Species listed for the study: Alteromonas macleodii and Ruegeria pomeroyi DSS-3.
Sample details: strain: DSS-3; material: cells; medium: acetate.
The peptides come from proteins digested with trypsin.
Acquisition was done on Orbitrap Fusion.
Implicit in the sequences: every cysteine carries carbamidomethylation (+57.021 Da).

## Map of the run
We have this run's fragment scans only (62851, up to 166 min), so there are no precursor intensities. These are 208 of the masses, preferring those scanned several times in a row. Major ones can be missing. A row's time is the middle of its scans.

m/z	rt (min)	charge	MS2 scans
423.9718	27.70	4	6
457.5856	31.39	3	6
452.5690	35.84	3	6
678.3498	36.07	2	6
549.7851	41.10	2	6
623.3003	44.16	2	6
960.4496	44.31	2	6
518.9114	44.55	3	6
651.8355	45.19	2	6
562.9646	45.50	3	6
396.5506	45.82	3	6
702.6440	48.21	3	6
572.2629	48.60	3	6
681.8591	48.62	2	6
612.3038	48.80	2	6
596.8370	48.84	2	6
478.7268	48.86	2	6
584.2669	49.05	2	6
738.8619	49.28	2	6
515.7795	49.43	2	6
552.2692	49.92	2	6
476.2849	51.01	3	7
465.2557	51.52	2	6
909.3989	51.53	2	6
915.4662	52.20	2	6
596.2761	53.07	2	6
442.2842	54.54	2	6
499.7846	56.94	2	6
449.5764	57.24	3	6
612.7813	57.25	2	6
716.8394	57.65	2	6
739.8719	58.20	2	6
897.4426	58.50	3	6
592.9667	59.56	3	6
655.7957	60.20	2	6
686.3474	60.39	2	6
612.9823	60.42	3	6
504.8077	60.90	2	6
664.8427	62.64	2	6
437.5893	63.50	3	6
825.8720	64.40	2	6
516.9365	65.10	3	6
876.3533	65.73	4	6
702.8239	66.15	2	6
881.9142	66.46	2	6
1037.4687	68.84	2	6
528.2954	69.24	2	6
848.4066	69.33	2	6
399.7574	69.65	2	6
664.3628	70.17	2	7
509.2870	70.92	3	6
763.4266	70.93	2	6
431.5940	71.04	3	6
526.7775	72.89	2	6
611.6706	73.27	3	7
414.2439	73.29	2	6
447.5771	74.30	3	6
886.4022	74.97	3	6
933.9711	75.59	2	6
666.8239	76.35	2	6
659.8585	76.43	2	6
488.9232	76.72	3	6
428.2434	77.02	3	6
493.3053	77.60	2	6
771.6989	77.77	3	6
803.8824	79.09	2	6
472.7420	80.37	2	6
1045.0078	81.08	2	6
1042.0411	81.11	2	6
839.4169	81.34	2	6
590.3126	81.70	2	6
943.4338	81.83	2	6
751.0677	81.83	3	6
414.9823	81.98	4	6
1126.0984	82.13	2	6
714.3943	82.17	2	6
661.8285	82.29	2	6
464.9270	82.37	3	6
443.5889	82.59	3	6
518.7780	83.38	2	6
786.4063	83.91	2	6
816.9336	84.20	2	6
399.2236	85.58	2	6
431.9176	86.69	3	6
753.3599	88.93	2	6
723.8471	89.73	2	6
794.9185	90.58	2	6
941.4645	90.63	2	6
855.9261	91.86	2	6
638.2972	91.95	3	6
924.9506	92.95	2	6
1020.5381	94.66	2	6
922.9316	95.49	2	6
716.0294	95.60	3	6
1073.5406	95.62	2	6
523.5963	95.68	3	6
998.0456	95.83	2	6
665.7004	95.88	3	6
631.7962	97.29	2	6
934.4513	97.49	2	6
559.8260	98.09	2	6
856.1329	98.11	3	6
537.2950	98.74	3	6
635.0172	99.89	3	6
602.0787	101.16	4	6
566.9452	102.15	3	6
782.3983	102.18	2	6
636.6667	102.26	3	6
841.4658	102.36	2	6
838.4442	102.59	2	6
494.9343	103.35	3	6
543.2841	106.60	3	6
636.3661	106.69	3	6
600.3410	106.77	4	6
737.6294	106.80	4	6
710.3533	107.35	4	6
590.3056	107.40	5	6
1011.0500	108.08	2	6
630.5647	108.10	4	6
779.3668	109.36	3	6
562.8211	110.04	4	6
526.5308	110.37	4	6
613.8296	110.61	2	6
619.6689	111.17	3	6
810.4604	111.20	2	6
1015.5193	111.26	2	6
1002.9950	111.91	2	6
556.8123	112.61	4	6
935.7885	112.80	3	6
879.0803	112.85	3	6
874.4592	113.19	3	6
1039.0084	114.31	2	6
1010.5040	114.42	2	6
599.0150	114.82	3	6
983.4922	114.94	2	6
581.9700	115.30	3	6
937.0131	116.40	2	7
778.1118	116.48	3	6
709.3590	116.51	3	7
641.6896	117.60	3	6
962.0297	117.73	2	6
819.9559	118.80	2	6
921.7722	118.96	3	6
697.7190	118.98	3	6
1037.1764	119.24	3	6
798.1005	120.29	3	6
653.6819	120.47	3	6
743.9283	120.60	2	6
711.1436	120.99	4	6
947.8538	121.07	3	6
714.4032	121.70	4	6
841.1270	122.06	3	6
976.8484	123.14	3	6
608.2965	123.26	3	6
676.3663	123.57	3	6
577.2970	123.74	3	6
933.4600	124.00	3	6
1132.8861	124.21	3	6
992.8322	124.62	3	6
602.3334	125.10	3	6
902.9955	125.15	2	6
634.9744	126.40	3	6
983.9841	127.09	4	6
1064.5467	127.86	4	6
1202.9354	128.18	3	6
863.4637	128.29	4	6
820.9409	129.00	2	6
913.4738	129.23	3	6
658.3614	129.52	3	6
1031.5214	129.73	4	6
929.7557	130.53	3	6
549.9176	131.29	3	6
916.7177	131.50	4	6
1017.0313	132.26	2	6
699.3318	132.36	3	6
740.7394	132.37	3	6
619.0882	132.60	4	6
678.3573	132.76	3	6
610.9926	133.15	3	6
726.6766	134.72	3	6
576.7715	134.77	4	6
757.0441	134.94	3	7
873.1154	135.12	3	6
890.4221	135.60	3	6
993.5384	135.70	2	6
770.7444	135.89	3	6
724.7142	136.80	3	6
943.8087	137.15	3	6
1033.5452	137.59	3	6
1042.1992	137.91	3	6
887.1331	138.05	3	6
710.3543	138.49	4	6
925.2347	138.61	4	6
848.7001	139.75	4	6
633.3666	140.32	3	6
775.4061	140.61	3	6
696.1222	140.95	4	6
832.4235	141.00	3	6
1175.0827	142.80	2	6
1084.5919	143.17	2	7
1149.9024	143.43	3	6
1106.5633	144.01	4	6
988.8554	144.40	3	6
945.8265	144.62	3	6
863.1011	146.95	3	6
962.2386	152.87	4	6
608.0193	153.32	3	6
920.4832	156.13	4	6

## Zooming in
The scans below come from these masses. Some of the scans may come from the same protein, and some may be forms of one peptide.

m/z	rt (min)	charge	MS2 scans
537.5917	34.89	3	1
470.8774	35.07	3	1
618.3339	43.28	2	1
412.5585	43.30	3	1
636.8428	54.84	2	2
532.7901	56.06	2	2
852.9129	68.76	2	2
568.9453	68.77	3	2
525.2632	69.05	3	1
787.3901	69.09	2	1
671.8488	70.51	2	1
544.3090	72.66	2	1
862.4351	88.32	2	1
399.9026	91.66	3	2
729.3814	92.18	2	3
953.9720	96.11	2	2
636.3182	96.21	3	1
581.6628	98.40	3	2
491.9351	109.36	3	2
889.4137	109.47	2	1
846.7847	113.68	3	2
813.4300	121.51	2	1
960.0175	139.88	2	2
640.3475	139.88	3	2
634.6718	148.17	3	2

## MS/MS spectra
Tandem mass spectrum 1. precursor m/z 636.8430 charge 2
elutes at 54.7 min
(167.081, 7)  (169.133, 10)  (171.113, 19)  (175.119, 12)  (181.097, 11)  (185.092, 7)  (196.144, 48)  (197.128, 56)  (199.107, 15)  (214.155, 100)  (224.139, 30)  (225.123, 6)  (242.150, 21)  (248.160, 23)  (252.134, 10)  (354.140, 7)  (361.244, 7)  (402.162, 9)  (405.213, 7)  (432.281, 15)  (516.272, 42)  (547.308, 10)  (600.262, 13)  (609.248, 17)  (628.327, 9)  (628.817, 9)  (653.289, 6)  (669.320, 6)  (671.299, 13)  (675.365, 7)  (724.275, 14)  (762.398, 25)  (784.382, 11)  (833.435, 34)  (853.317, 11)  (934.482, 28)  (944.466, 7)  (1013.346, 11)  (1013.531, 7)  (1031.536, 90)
Fragment matches:
m/z 248.160: y2
m/z 361.244: y3
m/z 432.281: y4
m/z 547.308: y5
m/z 675.365: y6
m/z 762.398: y7
m/z 833.435: y8
m/z 934.482: y9
m/z 1031.536: y10
m/z 516.272: y10++
m/z 242.150: b2
m/z 1013.531: y10-H2O
m/z 224.139: b2-H2O
m/z 225.123: b2-NH3
m/z 214.155: a2
m/z 628.327: prec-NH3++
m/z 171.113: int(PT-CO)
m/z 181.097: int(PT-H2O)
m/z 199.107: int(PT)
m/z 402.162: int(ASQD)
m/z 600.262: int(PTASQD)
Proposed sequence: QLPTASQDAITK
Chance of being right: 99%
Likely interfering peptide: EMCEDGMMDR/2 at m/z 637.22, with y1 175.119, y5 609.248, y6 724.275, y7 853.317, y8 1013.346

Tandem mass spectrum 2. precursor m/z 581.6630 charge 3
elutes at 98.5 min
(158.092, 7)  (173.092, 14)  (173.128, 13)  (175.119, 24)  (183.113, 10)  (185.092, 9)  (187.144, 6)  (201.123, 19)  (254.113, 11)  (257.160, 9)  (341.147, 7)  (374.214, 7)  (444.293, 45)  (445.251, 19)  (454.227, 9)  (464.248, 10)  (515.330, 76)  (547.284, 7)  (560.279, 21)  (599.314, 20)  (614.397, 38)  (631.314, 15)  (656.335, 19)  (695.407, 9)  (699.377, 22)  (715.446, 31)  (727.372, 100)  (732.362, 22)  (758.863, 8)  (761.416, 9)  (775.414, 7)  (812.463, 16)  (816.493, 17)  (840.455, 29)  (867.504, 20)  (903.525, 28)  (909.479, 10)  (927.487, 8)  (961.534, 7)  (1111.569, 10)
Fragment matches:
m/z 175.119: y1
m/z 444.293: y4
m/z 515.330: y5
m/z 614.397: y6
m/z 715.446: y7
m/z 816.493: y8
m/z 903.525: y9
m/z 599.314: b5
m/z 656.335: b6
m/z 727.372: b7
m/z 840.455: b8
m/z 927.487: b9
m/z 464.248: b9++
m/z 158.092: y1-NH3
m/z 257.160: y2-NH3
m/z 909.479: b9-H2O
m/z 1111.569: b11-H2O
m/z 699.377: a7
m/z 812.463: a8
m/z 173.128: int(IS-CO)
m/z 183.113: int(IS-H2O)
m/z 201.123: int(IS)
Proposed sequence: IRDVDGAISTTVAGIVR
Chance of being right: 99%

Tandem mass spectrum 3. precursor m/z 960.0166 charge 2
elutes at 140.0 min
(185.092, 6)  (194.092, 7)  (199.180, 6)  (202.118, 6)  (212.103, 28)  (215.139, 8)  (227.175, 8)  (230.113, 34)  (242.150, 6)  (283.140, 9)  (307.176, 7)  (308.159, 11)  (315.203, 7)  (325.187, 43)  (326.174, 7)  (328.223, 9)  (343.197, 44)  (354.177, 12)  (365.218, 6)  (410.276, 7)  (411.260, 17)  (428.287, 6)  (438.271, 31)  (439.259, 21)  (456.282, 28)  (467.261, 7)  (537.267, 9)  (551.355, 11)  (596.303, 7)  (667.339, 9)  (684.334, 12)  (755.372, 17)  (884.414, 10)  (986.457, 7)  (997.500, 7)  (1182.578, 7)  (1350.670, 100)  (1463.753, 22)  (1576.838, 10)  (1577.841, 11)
Fragment matches:
m/z 365.218: y3
m/z 537.267: y5
m/z 684.334: y6
m/z 755.372: y7
m/z 884.414: y8
m/z 997.500: y9
m/z 1182.578: y11
m/z 1350.670: y13
m/z 1463.753: y14
m/z 1576.838: y15
m/z 230.113: b2
m/z 343.197: b3
m/z 456.282: b4
m/z 212.103: b2-H2O
m/z 325.187: b3-H2O
m/z 326.174: b3-NH3
m/z 438.271: b4-H2O
m/z 439.259: b4-NH3
m/z 551.355: b5-H2O
m/z 202.118: a2
m/z 315.203: a3
m/z 428.287: a4
m/z 199.180: int(II-CO)
m/z 215.139: int(TI)
m/z 227.175: int(II)
m/z 283.140: int(PAN)
m/z 328.223: int(TII)
m/z 354.177: int(PANA)
m/z 467.261: int(PANAL)
m/z 596.303: int(PANALE)
m/z 1577.841: y15 isotope
Proposed sequence: QTIILPANALEAFGDAFK
Chance of being right: 99%

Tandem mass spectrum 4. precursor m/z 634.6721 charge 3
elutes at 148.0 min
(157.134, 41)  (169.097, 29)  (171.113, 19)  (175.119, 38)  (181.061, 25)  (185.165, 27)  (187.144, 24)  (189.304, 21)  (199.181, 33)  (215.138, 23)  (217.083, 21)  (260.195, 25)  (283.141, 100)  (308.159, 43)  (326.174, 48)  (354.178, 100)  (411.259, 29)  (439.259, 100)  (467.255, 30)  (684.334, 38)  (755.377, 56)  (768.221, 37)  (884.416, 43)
Relative to scan 3, this peptide measures about 17.02 Da lighter. Shared peaks include that scan's y6, y7 and y8. Shifted by that mass: that scan's b3 to 326.174, b4 to 439.259.
Fragment matches:
m/z 684.334: y6
m/z 755.377: y7
m/z 884.416: y8
m/z 326.174: b3
m/z 439.259: b4
m/z 308.159: b3-H2O
m/z 283.141: int(PAN)
m/z 354.178: int(PANA)
Proposed sequence: [-17.0265]-QTIILPANALEAFGDAFK
Chance of being right: 90%

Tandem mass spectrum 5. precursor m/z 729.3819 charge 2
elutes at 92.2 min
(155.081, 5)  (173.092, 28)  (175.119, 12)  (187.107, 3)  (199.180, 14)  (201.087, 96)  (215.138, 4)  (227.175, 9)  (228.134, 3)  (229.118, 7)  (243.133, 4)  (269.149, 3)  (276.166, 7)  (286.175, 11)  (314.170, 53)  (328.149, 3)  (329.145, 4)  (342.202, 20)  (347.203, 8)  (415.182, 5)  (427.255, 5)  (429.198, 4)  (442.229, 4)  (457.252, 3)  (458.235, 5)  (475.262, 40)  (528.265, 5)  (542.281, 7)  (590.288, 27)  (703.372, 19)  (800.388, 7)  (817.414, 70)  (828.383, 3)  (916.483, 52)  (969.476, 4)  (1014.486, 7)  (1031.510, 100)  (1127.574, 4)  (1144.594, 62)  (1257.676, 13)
Fragment matches:
m/z 175.119: y1
m/z 276.166: y2
m/z 347.203: y3
m/z 475.262: y4
m/z 590.288: y5
m/z 703.372: y6
m/z 817.414: y7
m/z 916.483: y8
m/z 1031.510: y9
m/z 1144.594: y10
m/z 1257.676: y11
m/z 201.087: b2
m/z 314.170: b3
m/z 427.255: b4
m/z 542.281: b5
m/z 457.252: y4-H2O
m/z 458.235: y4-NH3
m/z 800.388: y7-NH3
m/z 1014.486: y9-NH3
m/z 1127.574: y10-NH3
m/z 173.092: a2
m/z 286.175: a3
m/z 199.180: int(IL-CO)
m/z 215.138: int(EI-CO)
m/z 227.175: int(IL)
m/z 228.134: int(NL)
m/z 229.118: int(LD)
m/z 243.133: int(EI)
m/z 329.145: int(DVN)
m/z 342.202: int(ILD)
m/z 442.229: int(LDVN)
Proposed sequence: AEILDVNLDQATR
Chance of being right: 99%

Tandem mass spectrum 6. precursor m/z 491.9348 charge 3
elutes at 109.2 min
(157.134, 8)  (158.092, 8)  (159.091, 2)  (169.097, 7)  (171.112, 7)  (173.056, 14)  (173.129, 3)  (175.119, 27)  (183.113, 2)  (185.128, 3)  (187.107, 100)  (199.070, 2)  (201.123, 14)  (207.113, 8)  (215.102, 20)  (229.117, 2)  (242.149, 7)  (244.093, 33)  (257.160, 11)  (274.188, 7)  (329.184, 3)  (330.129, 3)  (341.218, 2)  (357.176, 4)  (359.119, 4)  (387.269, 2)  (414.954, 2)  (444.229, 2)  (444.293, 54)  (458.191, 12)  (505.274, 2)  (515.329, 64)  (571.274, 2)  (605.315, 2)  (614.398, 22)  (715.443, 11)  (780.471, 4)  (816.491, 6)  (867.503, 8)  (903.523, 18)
Against scan 2, this peptide measures about 269.18 Da lighter. The peaks in common include scan 2's y1, y4, y5, y6, y7, y8 and y9. Moved by the same mass: scan 2's b5 to 330.129 (b3 here), b7 to 458.191 (b5 here), b8 to 571.274 (b6 here).
Fragment matches:
m/z 175.119: y1
m/z 274.188: y2
m/z 387.269: y3
m/z 444.293: y4
m/z 515.329: y5
m/z 614.398: y6
m/z 715.443: y7
m/z 816.491: y8
m/z 903.523: y9
m/z 215.102: b2
m/z 330.129: b3
m/z 458.191: b5
m/z 571.274: b6
m/z 158.092: y1-NH3
m/z 257.160: y2-NH3
m/z 187.107: a2
m/z 157.134: int(AI-CO)
m/z 171.112: int(VA)
m/z 173.056: int(DG)
m/z 173.129: int(IS-CO)
m/z 183.113: int(IS-H2O)
m/z 185.128: int(AI)
m/z 201.123: int(IS)
m/z 242.149: int(GAI)
m/z 244.093: int(DGA)
m/z 329.184: int(GAIS)
m/z 341.218: int(VAGI)
m/z 357.176: int(DGAI)
Proposed sequence: DVDGAISTTVAGIVR
Chance of being right: 99%

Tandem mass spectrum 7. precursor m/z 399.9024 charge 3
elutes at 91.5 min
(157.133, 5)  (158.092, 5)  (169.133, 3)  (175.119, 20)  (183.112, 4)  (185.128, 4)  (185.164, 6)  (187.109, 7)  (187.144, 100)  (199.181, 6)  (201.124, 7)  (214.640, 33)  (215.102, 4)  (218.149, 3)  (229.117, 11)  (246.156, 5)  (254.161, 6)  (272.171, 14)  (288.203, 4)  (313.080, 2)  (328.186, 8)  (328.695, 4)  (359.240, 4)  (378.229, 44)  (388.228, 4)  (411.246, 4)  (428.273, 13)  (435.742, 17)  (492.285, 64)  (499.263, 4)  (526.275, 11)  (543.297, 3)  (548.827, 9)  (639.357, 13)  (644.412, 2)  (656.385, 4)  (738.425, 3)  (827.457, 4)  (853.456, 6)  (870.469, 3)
Fragment matches:
m/z 175.119: y1
m/z 272.171: y2
m/z 428.273: y3
m/z 214.640: y3++
m/z 543.297: y4
m/z 656.385: y5
m/z 328.695: y5++
m/z 378.229: y6++
m/z 435.742: y7++
m/z 492.285: y8++
m/z 548.827: y9++
m/z 158.092: y1-NH3
m/z 254.161: y2-H2O
m/z 411.246: y3-NH3
m/z 526.275: y4-NH3
m/z 639.357: y5-NH3
m/z 738.425: y6-NH3
m/z 853.456: y7-NH3
m/z 187.144: a2
m/z 187.109: int(DV-CO)
m/z 201.124: int(LD-CO)
m/z 215.102: int(DV)
m/z 229.117: int(LD)
m/z 328.186: int(LDV)
Proposed sequence: TLLDVLDRPR
Chance of being right: 99%

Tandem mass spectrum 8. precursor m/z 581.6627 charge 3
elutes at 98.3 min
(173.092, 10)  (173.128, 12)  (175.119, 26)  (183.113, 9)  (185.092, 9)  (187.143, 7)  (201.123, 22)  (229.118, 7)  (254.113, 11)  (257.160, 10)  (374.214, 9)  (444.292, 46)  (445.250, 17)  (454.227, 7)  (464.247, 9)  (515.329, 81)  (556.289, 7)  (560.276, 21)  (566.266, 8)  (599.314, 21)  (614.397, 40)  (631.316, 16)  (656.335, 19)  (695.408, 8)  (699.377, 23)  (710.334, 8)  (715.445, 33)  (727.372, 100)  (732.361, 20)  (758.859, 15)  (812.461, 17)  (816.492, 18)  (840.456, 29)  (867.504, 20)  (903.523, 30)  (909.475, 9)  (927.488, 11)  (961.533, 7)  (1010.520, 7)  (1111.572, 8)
The same precursor as scan 2 and at about the same time. Recurring here: that scan's b9++, y1, y4, y5, y6, y7, y8 and y9.
Fragment matches:
m/z 175.119: y1
m/z 444.292: y4
m/z 515.329: y5
m/z 614.397: y6
m/z 715.445: y7
m/z 816.492: y8
m/z 903.523: y9
m/z 599.314: b5
m/z 656.335: b6
m/z 727.372: b7
m/z 840.456: b8
m/z 927.488: b9
m/z 464.247: b9++
m/z 257.160: y2-NH3
m/z 909.475: b9-H2O
m/z 1010.520: b10-H2O
m/z 1111.572: b11-H2O
m/z 556.289: b11-H2O++
m/z 699.377: a7
m/z 812.461: a8
m/z 173.128: int(IS-CO)
m/z 183.113: int(IS-H2O)
m/z 201.123: int(IS)
Proposed sequence: IRDVDGAISTTVAGIVR
Chance of being right: 99%

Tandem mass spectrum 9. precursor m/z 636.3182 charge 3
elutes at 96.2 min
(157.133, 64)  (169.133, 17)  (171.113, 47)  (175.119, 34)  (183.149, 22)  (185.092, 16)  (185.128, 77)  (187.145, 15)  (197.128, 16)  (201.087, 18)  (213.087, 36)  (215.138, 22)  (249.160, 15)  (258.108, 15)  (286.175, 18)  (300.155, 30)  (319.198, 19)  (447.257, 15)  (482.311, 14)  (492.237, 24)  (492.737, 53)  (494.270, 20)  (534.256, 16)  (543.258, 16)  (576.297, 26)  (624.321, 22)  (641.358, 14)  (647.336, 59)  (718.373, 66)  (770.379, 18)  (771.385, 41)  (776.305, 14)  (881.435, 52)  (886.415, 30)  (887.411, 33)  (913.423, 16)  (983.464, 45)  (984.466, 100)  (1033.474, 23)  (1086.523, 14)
Fragment matches:
m/z 319.198: y3
m/z 447.257: y4
m/z 576.297: y5
m/z 647.336: y6
m/z 718.373: y7
m/z 881.435: y8
m/z 171.113: b2
m/z 300.155: b3
m/z 913.423: b9
m/z 258.108: int(ADA)
Proposed sequence: AVELNADAELYAAEQTAK
Chance of being right: 99%

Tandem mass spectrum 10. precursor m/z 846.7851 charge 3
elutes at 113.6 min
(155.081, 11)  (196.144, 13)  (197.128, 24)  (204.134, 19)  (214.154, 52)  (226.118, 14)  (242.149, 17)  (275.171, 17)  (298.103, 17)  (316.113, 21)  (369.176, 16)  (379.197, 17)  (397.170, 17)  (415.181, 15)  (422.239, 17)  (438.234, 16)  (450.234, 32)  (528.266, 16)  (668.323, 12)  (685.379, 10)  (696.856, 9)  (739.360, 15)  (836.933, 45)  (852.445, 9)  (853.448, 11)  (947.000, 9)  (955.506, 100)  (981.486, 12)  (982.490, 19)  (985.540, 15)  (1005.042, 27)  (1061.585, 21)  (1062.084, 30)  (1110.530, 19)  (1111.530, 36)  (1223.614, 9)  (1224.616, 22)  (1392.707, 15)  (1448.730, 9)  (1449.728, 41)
Fragment matches: no ion series assigned
Proposed sequence: no confident match
Seems to contain ions of: QIGPALEELATEYAGK/2 at m/z 845.44, with y2 204.134, b2 242.149, y3 275.171, y4 438.234, y6 668.323, y7 739.360, y8 852.445, y9 981.486, y10 1110.530, y11 1223.614, y14 1448.730

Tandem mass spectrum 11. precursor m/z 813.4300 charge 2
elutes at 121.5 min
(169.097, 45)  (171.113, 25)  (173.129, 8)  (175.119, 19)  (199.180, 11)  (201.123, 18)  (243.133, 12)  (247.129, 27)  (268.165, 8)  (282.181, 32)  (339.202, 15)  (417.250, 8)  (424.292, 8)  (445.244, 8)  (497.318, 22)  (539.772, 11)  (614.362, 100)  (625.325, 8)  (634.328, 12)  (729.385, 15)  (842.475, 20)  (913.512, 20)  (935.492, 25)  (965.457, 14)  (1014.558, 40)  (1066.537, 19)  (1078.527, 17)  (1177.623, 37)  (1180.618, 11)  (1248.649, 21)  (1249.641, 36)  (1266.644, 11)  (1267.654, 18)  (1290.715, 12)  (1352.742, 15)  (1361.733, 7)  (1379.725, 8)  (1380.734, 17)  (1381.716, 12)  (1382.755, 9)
Fragment matches:
m/z 247.129: y2
m/z 171.113: b2
m/z 497.318: b5
m/z 935.492: b9
m/z 1066.537: b10
m/z 1266.644: b12
m/z 1379.725: b13
m/z 1248.649: b12-H2O
m/z 1361.733: b13-H2O
m/z 445.244: int(MLSL)
Proposed sequence: AVIGRPPEDMLSLLD
Chance of being right: 90%

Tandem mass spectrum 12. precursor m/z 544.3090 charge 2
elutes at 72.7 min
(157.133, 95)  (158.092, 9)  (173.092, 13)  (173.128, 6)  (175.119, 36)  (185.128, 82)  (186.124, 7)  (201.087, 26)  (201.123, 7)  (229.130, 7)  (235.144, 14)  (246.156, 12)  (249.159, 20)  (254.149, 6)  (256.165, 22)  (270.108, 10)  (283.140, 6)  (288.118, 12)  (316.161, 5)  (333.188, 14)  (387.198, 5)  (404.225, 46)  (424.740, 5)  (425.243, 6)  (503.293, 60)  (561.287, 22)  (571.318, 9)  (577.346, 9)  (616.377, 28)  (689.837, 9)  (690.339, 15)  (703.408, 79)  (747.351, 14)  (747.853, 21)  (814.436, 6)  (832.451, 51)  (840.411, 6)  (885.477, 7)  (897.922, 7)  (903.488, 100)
Fragment matches:
m/z 175.119: y1
m/z 246.156: y2
m/z 333.188: y3
m/z 404.225: y4
m/z 503.293: y5
m/z 616.377: y6
m/z 703.408: y7
m/z 832.451: y8
m/z 903.488: y9
m/z 185.128: b2
m/z 256.165: b3
m/z 158.092: y1-NH3
m/z 229.130: y2-NH3
m/z 316.161: y3-NH3
m/z 387.198: y4-NH3
m/z 814.436: y8-H2O
m/z 885.477: y9-H2O
m/z 157.133: a2
m/z 173.092: int(AE-CO)
m/z 173.128: int(SL-CO)
m/z 201.087: int(AE)
m/z 201.123: int(SL)
m/z 270.108: int(AES-H2O)
m/z 288.118: int(AES)
Proposed sequence: ALAESLVASAR
Chance of being right: 99%

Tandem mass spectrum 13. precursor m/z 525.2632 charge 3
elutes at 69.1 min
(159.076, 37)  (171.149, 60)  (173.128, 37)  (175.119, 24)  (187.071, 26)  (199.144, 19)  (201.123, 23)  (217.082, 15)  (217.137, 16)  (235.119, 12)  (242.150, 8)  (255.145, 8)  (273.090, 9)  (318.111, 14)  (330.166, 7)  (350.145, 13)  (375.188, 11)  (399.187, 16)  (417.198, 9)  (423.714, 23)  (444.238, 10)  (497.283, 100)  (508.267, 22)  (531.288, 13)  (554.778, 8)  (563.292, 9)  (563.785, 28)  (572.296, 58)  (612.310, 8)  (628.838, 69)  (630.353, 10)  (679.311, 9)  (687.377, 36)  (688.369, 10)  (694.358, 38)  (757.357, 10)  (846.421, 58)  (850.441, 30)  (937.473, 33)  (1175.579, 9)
Fragment matches:
m/z 175.119: y1
m/z 444.238: y7++
m/z 508.267: y8++
m/z 572.296: y9++
m/z 628.838: y10++
m/z 694.358: y11++
m/z 187.071: b2
m/z 318.111: b3
m/z 757.357: y6-NH3
m/z 563.292: y9-H2O++
m/z 563.785: y9-NH3++
m/z 159.076: a2
Proposed sequence: DAMLQQLNAERER
Chance of being right: 99%

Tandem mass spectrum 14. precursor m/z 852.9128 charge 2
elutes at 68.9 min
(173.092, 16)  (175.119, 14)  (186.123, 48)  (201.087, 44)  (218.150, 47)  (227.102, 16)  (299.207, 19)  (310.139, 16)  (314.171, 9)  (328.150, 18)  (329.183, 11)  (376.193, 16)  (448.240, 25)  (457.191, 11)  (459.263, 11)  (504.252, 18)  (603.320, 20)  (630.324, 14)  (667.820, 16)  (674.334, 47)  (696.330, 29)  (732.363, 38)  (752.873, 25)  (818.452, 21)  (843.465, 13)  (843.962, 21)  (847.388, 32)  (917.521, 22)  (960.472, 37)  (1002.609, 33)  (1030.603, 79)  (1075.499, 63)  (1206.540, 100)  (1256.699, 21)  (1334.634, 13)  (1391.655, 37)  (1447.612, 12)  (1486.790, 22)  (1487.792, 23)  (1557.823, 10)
Fragment matches:
m/z 175.119: y1
m/z 376.193: y3
m/z 504.252: y4
m/z 603.320: y5
m/z 732.363: y6
m/z 847.388: y7
m/z 960.472: y8
m/z 1075.499: y9
m/z 1206.540: y10
m/z 1334.634: y11
m/z 667.820: y11++
m/z 1391.655: y12
m/z 696.330: y12++
m/z 752.873: y13++
m/z 201.087: b2
m/z 314.171: b3
m/z 630.324: b6
m/z 173.092: a2
m/z 186.123: int(GK)
m/z 299.207: int(IGK)
Proposed sequence: AEIGKMDLDEVQSNR
Chance of being right: 99%
Likely interfering peptide: RPLPAGPEVLPETEAK/2 at m/z 852.47, with y2 218.150, y4 448.240, y6 674.334, b8 818.452, b9 917.521, b10 1030.603, b12 1256.699, b14 1486.790, b15 1557.823

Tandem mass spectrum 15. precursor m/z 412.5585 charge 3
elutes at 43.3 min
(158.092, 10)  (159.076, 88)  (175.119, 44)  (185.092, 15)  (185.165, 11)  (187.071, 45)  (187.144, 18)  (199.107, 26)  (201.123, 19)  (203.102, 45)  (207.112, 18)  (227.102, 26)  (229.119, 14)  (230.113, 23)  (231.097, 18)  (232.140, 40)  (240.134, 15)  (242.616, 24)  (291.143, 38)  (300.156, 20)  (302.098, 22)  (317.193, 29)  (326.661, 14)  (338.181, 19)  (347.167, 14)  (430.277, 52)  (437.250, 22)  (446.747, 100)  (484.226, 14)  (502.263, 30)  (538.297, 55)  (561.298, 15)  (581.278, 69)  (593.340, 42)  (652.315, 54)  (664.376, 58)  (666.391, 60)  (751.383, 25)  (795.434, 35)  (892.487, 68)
Fragment matches:
m/z 175.119: y1
m/z 338.181: y2
m/z 437.250: y3
m/z 538.297: y4
m/z 666.391: y5
m/z 795.434: y6
m/z 892.487: y7
m/z 446.747: y7++
m/z 158.092: y1-NH3
m/z 502.263: y8-H2O++
m/z 187.144: a2
Proposed sequence: ITEPEKTVYR
Chance of being right: 99%

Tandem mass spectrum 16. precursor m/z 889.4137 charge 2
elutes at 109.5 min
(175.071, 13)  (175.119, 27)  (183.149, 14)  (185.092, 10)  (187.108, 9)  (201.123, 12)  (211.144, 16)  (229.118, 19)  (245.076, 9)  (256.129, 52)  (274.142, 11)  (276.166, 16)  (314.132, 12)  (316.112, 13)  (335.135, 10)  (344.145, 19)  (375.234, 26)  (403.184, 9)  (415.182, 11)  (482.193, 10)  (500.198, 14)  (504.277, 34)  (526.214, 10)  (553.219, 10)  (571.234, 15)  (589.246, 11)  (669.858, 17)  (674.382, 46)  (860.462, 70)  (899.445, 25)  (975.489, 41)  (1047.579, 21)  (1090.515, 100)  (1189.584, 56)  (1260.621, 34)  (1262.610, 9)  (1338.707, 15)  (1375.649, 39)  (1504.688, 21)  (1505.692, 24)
Fragment matches:
m/z 175.119: y1
m/z 276.166: y2
m/z 375.234: y3
m/z 504.277: y4
m/z 674.382: y6
m/z 860.462: y7
m/z 975.489: y8
m/z 1090.515: y9
m/z 1189.584: y10
m/z 1260.621: y11
m/z 1375.649: y12
m/z 1504.688: y13
m/z 175.071: b2
m/z 274.142: b3
m/z 403.184: b4
m/z 589.246: b6
m/z 256.129: b3-H2O
m/z 500.198: b5-H2O
m/z 571.234: b6-H2O
m/z 187.108: int(SV)
m/z 201.123: int(VT)
m/z 229.118: int(VE)
m/z 245.076: int(ED)
m/z 316.112: int(EDA)
m/z 344.145: int(VED)
m/z 415.182: int(VEDA)
m/z 1505.692: y13 isotope
Proposed sequence: SSVEDAVDDWGIEVTR
Chance of being right: 99%

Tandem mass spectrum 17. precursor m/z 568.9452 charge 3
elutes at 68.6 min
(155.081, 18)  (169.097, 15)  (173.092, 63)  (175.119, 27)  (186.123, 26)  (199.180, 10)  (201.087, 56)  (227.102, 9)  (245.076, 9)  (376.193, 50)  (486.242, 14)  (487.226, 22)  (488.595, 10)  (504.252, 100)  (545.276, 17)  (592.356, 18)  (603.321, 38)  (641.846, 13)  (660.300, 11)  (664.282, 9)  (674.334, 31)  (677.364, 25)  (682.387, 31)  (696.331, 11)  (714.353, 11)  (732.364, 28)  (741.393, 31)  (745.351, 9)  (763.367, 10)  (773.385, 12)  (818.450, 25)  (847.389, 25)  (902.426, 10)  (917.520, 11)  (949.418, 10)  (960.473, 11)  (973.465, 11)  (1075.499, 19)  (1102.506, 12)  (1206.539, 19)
Same neutral mass as scan 14, at another charge and at about the same time. Shared peaks include scan 14's y4, y5, y6, y7, y8, y9, y10 and y12++.
Fragment matches:
m/z 175.119: y1
m/z 376.193: y3
m/z 504.252: y4
m/z 603.321: y5
m/z 732.364: y6
m/z 847.389: y7
m/z 960.473: y8
m/z 1075.499: y9
m/z 1206.539: y10
m/z 696.331: y12++
m/z 201.087: b2
m/z 745.351: b7
m/z 973.465: b9
m/z 1102.506: b10
m/z 486.242: y4-H2O
m/z 487.226: y4-NH3
m/z 714.353: y6-H2O
m/z 173.092: a2
m/z 186.123: int(GK)
m/z 245.076: int(DE)
Proposed sequence: AEIGKMDLDEVQSNR
Chance of being right: 99%
Likely interfering peptide: RPLPAGPEVLPETEAK/3 at m/z 568.65, with b6 592.356, y6 674.334, b8 818.450, b9 917.520

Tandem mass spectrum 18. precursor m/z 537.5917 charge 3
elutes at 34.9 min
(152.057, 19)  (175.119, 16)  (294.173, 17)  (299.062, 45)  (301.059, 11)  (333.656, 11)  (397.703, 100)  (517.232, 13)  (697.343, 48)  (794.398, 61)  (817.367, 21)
Fragment matches:
m/z 697.343: y5
m/z 794.398: y6
m/z 397.703: y6++
m/z 817.367: b8
Proposed sequence: KGDVTSNDPCAYRK
Chance of being right: 60%

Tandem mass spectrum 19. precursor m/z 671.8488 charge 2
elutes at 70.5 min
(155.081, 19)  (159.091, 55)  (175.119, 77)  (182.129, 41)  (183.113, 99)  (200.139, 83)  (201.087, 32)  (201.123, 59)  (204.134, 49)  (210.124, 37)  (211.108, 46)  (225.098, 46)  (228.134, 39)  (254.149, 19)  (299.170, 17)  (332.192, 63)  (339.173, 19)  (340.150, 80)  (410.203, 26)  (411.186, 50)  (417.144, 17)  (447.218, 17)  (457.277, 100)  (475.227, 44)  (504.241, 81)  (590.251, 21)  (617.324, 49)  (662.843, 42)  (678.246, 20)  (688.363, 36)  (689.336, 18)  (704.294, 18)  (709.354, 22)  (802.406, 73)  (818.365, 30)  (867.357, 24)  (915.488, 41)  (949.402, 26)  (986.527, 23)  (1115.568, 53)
Fragment matches:
m/z 204.134: y2
m/z 332.192: y4
m/z 447.218: y5
m/z 504.241: y6
m/z 617.324: y7
m/z 688.363: y8
m/z 802.406: y9
m/z 915.488: y10
m/z 986.527: y11
m/z 1115.568: y12
m/z 228.134: b2
m/z 210.124: b2-H2O
m/z 211.108: b2-NH3
m/z 340.150: b3-NH3
m/z 410.203: b4-H2O
m/z 411.186: b4-NH3
m/z 709.354: b7-NH3
m/z 200.139: a2
m/z 662.843: prec-H2O++
m/z 201.087: int(EA)
m/z 299.170: int(ALN)
Proposed sequence: QVEALNALGN[+0.9840]GAGK
Chance of being right: 99%

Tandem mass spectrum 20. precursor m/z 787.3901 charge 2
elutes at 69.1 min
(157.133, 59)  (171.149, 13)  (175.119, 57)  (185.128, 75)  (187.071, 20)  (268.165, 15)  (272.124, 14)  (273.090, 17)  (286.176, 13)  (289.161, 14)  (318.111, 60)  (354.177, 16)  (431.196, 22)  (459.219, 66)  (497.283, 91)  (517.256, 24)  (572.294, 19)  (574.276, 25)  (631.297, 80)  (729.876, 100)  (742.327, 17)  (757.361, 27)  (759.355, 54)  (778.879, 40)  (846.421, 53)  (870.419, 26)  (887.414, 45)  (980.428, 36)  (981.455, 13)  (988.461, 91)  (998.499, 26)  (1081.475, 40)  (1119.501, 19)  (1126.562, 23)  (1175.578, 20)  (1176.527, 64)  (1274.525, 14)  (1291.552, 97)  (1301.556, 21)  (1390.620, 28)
The same neutral mass as scan 13, at another charge and at about the same time. Shared peaks include that scan's b2, b3, y1 and y9++.
Fragment matches:
m/z 175.119: y1
m/z 572.294: y9++
m/z 729.876: y12++
m/z 187.071: b2
m/z 318.111: b3
m/z 431.196: b4
m/z 757.361: y6-NH3
m/z 998.499: y8-NH3
m/z 1126.562: y9-NH3
m/z 778.879: prec-NH3++
Proposed sequence: DAMLQQLNAERER
Chance of being right: 90%
Likely interfering peptide: ALVDGMTQQGGPMNR/2 at m/z 787.87, with b2 185.128, y2 289.161, y4 517.256, y5 574.276, y6 631.297, y7 759.355, y8 887.414, y9 988.461, y10 1119.501, y11 1176.527, y12 1291.552, y13 1390.620

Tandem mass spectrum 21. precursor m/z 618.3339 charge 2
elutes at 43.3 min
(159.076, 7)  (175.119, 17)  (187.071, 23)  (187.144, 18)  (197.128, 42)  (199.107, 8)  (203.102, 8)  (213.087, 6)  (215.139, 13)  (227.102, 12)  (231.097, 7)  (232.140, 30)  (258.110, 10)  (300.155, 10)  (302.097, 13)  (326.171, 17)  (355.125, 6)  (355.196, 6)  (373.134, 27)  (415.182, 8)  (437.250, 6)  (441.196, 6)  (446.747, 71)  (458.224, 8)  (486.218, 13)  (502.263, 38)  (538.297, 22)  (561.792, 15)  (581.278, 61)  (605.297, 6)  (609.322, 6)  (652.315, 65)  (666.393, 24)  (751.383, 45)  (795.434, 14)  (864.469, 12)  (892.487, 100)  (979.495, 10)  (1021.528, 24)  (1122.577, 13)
The same neutral mass as scan 15, in a different charge state and at about the same time. The peaks in common include that scan's y1, y3, y4, y5, y6, y7 and y7++.
Fragment matches:
m/z 175.119: y1
m/z 437.250: y3
m/z 538.297: y4
m/z 666.393: y5
m/z 795.434: y6
m/z 892.487: y7
m/z 446.747: y7++
m/z 1021.528: y8
m/z 1122.577: y9
m/z 561.792: y9++
m/z 215.139: b2
m/z 502.263: y8-H2O++
m/z 197.128: b2-H2O
m/z 326.171: b3-H2O
m/z 187.144: a2
m/z 609.322: prec-H2O++
m/z 199.107: int(EP-CO)
m/z 203.102: int(TE-CO)
m/z 213.087: int(TE-H2O)
m/z 227.102: int(EP)
m/z 231.097: int(TE)
m/z 355.196: int(PEK)
Proposed sequence: ITEPEKTVYR
Chance of being right: 99%
Likely interfering peptide: ADADLVAPHDGR/2 at m/z 618.80, with b2 187.071, y2 232.140, b3 258.110, b4 373.134, b5 486.218, y5 581.278, y6 652.315, y7 751.383, y8 864.469, y9 979.495

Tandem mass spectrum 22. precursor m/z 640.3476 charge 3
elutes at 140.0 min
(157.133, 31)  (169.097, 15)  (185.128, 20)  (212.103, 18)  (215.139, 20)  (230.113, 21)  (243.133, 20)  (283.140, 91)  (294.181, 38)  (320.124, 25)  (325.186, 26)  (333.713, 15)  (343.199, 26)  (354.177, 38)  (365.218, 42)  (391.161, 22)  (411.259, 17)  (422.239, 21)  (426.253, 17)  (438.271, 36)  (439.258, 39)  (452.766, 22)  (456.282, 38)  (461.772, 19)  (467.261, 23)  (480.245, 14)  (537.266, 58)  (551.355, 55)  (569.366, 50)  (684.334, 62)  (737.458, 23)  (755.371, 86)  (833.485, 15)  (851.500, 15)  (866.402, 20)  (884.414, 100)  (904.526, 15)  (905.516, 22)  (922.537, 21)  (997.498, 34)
Same neutral mass as scan 3, in a different charge state and at about the same time. The peaks in common include scan 3's b3, b4, y3, y5, y6, y7, y8 and y9.
Fragment matches:
m/z 294.181: y2
m/z 365.218: y3
m/z 480.245: y4
m/z 537.266: y5
m/z 684.334: y6
m/z 755.371: y7
m/z 884.414: y8
m/z 997.498: y9
m/z 230.113: b2
m/z 343.199: b3
m/z 456.282: b4
m/z 569.366: b5
m/z 737.458: b7
m/z 851.500: b8
m/z 922.537: b9
m/z 866.402: y8-H2O
m/z 212.103: b2-H2O
m/z 325.186: b3-H2O
m/z 438.271: b4-H2O
m/z 439.258: b4-NH3
m/z 551.355: b5-H2O
m/z 833.485: b8-H2O
m/z 904.526: b9-H2O
m/z 905.516: b9-NH3
m/z 157.133: int(AL-CO)
m/z 169.097: int(PA)
m/z 185.128: int(AL)
m/z 215.139: int(TI)
m/z 243.133: int(LE)
m/z 283.140: int(PAN)
m/z 320.124: int(FGD)
m/z 354.177: int(PANA)
m/z 391.161: int(AFGD)
m/z 467.261: int(PANAL)
Proposed sequence: QTIILPANALEAFGDAFK
Chance of being right: 99%

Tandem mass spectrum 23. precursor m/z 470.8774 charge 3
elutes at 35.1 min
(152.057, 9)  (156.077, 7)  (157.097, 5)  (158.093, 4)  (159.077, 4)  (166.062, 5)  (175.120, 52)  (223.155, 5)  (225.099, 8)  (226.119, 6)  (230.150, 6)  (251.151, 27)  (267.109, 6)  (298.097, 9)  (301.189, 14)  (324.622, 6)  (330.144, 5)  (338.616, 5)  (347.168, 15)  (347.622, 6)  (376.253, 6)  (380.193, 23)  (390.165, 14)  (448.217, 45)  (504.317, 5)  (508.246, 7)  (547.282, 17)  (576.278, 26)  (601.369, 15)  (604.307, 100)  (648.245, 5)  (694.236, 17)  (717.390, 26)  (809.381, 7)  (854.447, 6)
Fragment matches: no ion series assigned
Proposed sequence: unassigned
Seems to contain ions of: LHELSDNPGATKK/3 at m/z 470.58, with b2 251.151, y3 376.253, b3 380.193, y5 504.317, y6 601.369, b7 809.381

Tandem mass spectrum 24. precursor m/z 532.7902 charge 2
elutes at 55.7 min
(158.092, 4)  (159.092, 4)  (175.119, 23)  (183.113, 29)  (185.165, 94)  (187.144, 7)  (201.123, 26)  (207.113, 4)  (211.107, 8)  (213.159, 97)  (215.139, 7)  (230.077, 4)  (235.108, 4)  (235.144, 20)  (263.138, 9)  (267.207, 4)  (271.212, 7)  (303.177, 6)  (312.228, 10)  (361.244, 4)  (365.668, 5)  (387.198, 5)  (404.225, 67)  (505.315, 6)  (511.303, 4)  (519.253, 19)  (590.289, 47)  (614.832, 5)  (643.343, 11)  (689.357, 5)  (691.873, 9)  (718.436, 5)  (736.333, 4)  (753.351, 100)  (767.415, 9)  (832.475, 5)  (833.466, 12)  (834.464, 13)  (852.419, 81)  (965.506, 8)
Fragment matches:
m/z 175.119: y1
m/z 303.177: y3
m/z 404.225: y4
m/z 519.253: y5
m/z 590.289: y6
m/z 753.351: y7
m/z 852.419: y8
m/z 965.506: y9
m/z 213.159: b2
m/z 312.228: b3
m/z 158.092: y1-NH3
m/z 387.198: y4-NH3
m/z 643.343: b6-H2O
m/z 185.165: a2
m/z 207.113: int(YA-CO)
m/z 235.108: int(YA)
m/z 235.144: int(VY-CO)
m/z 263.138: int(VY)
Proposed sequence: VLVYADTGAR
Chance of being right: 99%

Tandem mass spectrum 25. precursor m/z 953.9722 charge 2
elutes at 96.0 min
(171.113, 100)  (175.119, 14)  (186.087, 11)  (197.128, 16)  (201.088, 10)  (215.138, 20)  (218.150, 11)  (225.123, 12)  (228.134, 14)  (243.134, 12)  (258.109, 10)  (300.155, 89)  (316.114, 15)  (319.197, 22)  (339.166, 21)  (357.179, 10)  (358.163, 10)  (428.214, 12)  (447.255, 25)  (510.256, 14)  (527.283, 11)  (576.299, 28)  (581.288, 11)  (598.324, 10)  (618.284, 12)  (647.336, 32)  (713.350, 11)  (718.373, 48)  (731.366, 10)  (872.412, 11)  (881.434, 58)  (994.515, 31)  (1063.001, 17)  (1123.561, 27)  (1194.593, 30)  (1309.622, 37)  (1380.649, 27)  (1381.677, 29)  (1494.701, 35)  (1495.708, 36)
The same neutral mass as scan 9, at another charge and at about the same time. The peaks in common include scan 9's b2, b3, y3, y4, y5, y6, y7 and y8.
Fragment matches:
m/z 218.150: y2
m/z 319.197: y3
m/z 447.255: y4
m/z 576.299: y5
m/z 647.336: y6
m/z 718.373: y7
m/z 881.434: y8
m/z 994.515: y9
m/z 1123.561: y10
m/z 1194.593: y11
m/z 1309.622: y12
m/z 1380.649: y13
m/z 1494.701: y14
m/z 171.113: b2
m/z 300.155: b3
m/z 527.283: b5
m/z 598.324: b6
m/z 713.350: b7
m/z 510.256: b5-NH3
m/z 581.288: b6-NH3
m/z 186.087: int(NA)
m/z 201.088: int(AE)
m/z 215.138: int(EL-CO)
m/z 225.123: int(EL-H2O)
m/z 228.134: int(LN)
m/z 243.134: int(EL)
m/z 258.109: int(EQ)
m/z 316.114: int(DAE)
m/z 339.166: int(ELN-H2O)
m/z 357.179: int(ELN)
m/z 428.214: int(ELNA)
m/z 1495.708: y14 isotope
Proposed sequence: AVELNADAELYAAEQTAK
Chance of being right: 99%

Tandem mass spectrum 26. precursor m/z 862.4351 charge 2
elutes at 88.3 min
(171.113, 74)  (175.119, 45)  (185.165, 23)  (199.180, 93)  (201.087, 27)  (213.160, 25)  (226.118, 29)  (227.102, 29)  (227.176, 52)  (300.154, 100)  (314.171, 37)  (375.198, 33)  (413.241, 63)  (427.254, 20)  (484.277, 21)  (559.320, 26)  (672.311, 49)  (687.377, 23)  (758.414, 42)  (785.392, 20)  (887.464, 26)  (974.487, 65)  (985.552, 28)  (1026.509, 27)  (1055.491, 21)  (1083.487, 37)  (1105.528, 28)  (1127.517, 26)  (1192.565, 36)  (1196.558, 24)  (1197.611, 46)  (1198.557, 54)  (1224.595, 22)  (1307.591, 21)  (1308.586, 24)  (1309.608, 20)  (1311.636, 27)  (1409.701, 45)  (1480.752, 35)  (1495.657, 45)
Fragment matches:
m/z 1127.517: y10
m/z 1198.557: y11
m/z 1311.636: y12
m/z 171.113: b2
m/z 300.154: b3
m/z 413.241: b4
m/z 985.552: b9
m/z 1197.611: b11
m/z 1409.701: b13
m/z 1480.752: b14
m/z 226.118: y2-H2O
m/z 227.102: y2-NH3
m/z 484.277: b9-H2O++
m/z 314.171: int(AEL)
m/z 427.254: int(AELI)
Proposed sequence: VAELIATMRPDPDAQP
Chance of being right: 99%

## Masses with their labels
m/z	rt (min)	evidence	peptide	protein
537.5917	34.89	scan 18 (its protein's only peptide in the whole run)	KGDVTSNDPCAYRK (uncertain)	Rrf2 family protein (Q5LTM1), if the peptide is right (rests on one peptide)
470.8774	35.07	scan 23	unassigned	-
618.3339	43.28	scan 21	ITEPEKTVYR	SPFH domain/band 7 family protein (Q5LQ79)
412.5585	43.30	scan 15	ITEPEKTVYR	SPFH domain/band 7 family protein (Q5LQ79)
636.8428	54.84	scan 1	QLPTASQDAITK	SPFH domain/band 7 family protein (Q5LQ79)
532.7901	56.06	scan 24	VLVYADTGAR	Amino acid ABC transporter, periplasmic amino acid-binding protein (Q5LQX1)
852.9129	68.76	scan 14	AEIGKMDLDEVQSNR	SPFH domain/band 7 family protein (Q5LQ79)
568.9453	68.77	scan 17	AEIGKMDLDEVQSNR	SPFH domain/band 7 family protein (Q5LQ79)
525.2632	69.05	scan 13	DAMLQQLNAERER	SPFH domain/band 7 family protein (Q5LQ79)
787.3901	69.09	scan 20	DAMLQQLNAERER	SPFH domain/band 7 family protein (Q5LQ79)
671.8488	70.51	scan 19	QVEALNALGN[+0.9840]GAGK	SPFH domain/band 7 family protein (Q5LQ79)
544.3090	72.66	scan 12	ALAESLVASAR	Transcriptional regulator, MarR family (Q5LTG1)
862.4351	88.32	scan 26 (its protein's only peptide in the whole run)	VAELIATMRPDPDAQP	Lipoprotein (Q5LTC8) (rests on one peptide)
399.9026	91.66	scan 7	TLLDVLDRPR	Transcriptional regulator, MarR family (Q5LTG1)
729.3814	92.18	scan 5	AEILDVNLDQATR	SPFH domain/band 7 family protein (Q5LQ79)
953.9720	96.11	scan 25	AVELNADAELYAAEQTAK	SPFH domain/band 7 family protein (Q5LQ79)
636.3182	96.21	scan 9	AVELNADAELYAAEQTAK	SPFH domain/band 7 family protein (Q5LQ79)
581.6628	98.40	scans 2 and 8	IRDVDGAISTTVAGIVR	SPFH domain/band 7 family protein (Q5LQ79)
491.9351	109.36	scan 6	DVDGAISTTVAGIVR	SPFH domain/band 7 family protein (Q5LQ79)
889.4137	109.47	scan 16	SSVEDAVDDWGIEVTR	SPFH domain/band 7 family protein (Q5LQ79)
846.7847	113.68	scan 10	unassigned	-
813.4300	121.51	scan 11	AVIGRPPEDMLSLLD	arsC-1
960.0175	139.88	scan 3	QTIILPANALEAFGDAFK	SPFH domain/band 7 family protein (Q5LQ79)
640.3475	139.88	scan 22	QTIILPANALEAFGDAFK	SPFH domain/band 7 family protein (Q5LQ79)
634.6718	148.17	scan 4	[-17.0265]-QTIILPANALEAFGDAFK	SPFH domain/band 7 family protein (Q5LQ79)

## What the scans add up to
- Scans 1, 2, 3, 4, 5, 6, 8, 9, 13, 14, 15, 16, 17, 19, 20, 21, 22 and 25: 11 peptides of SPFH domain/band 7 family protein (SPO2617, Q5LQ79). These scans cover residues 76-87, 102-143, 152-193, 206-223 and 259-290 of its 296 residues.
- Scans 7 and 12: 2 peptides of Transcriptional regulator, MarR family (SPO1453, Q5LTG1). These scans cover residues 106-116 and 140-149 of its 152 residues.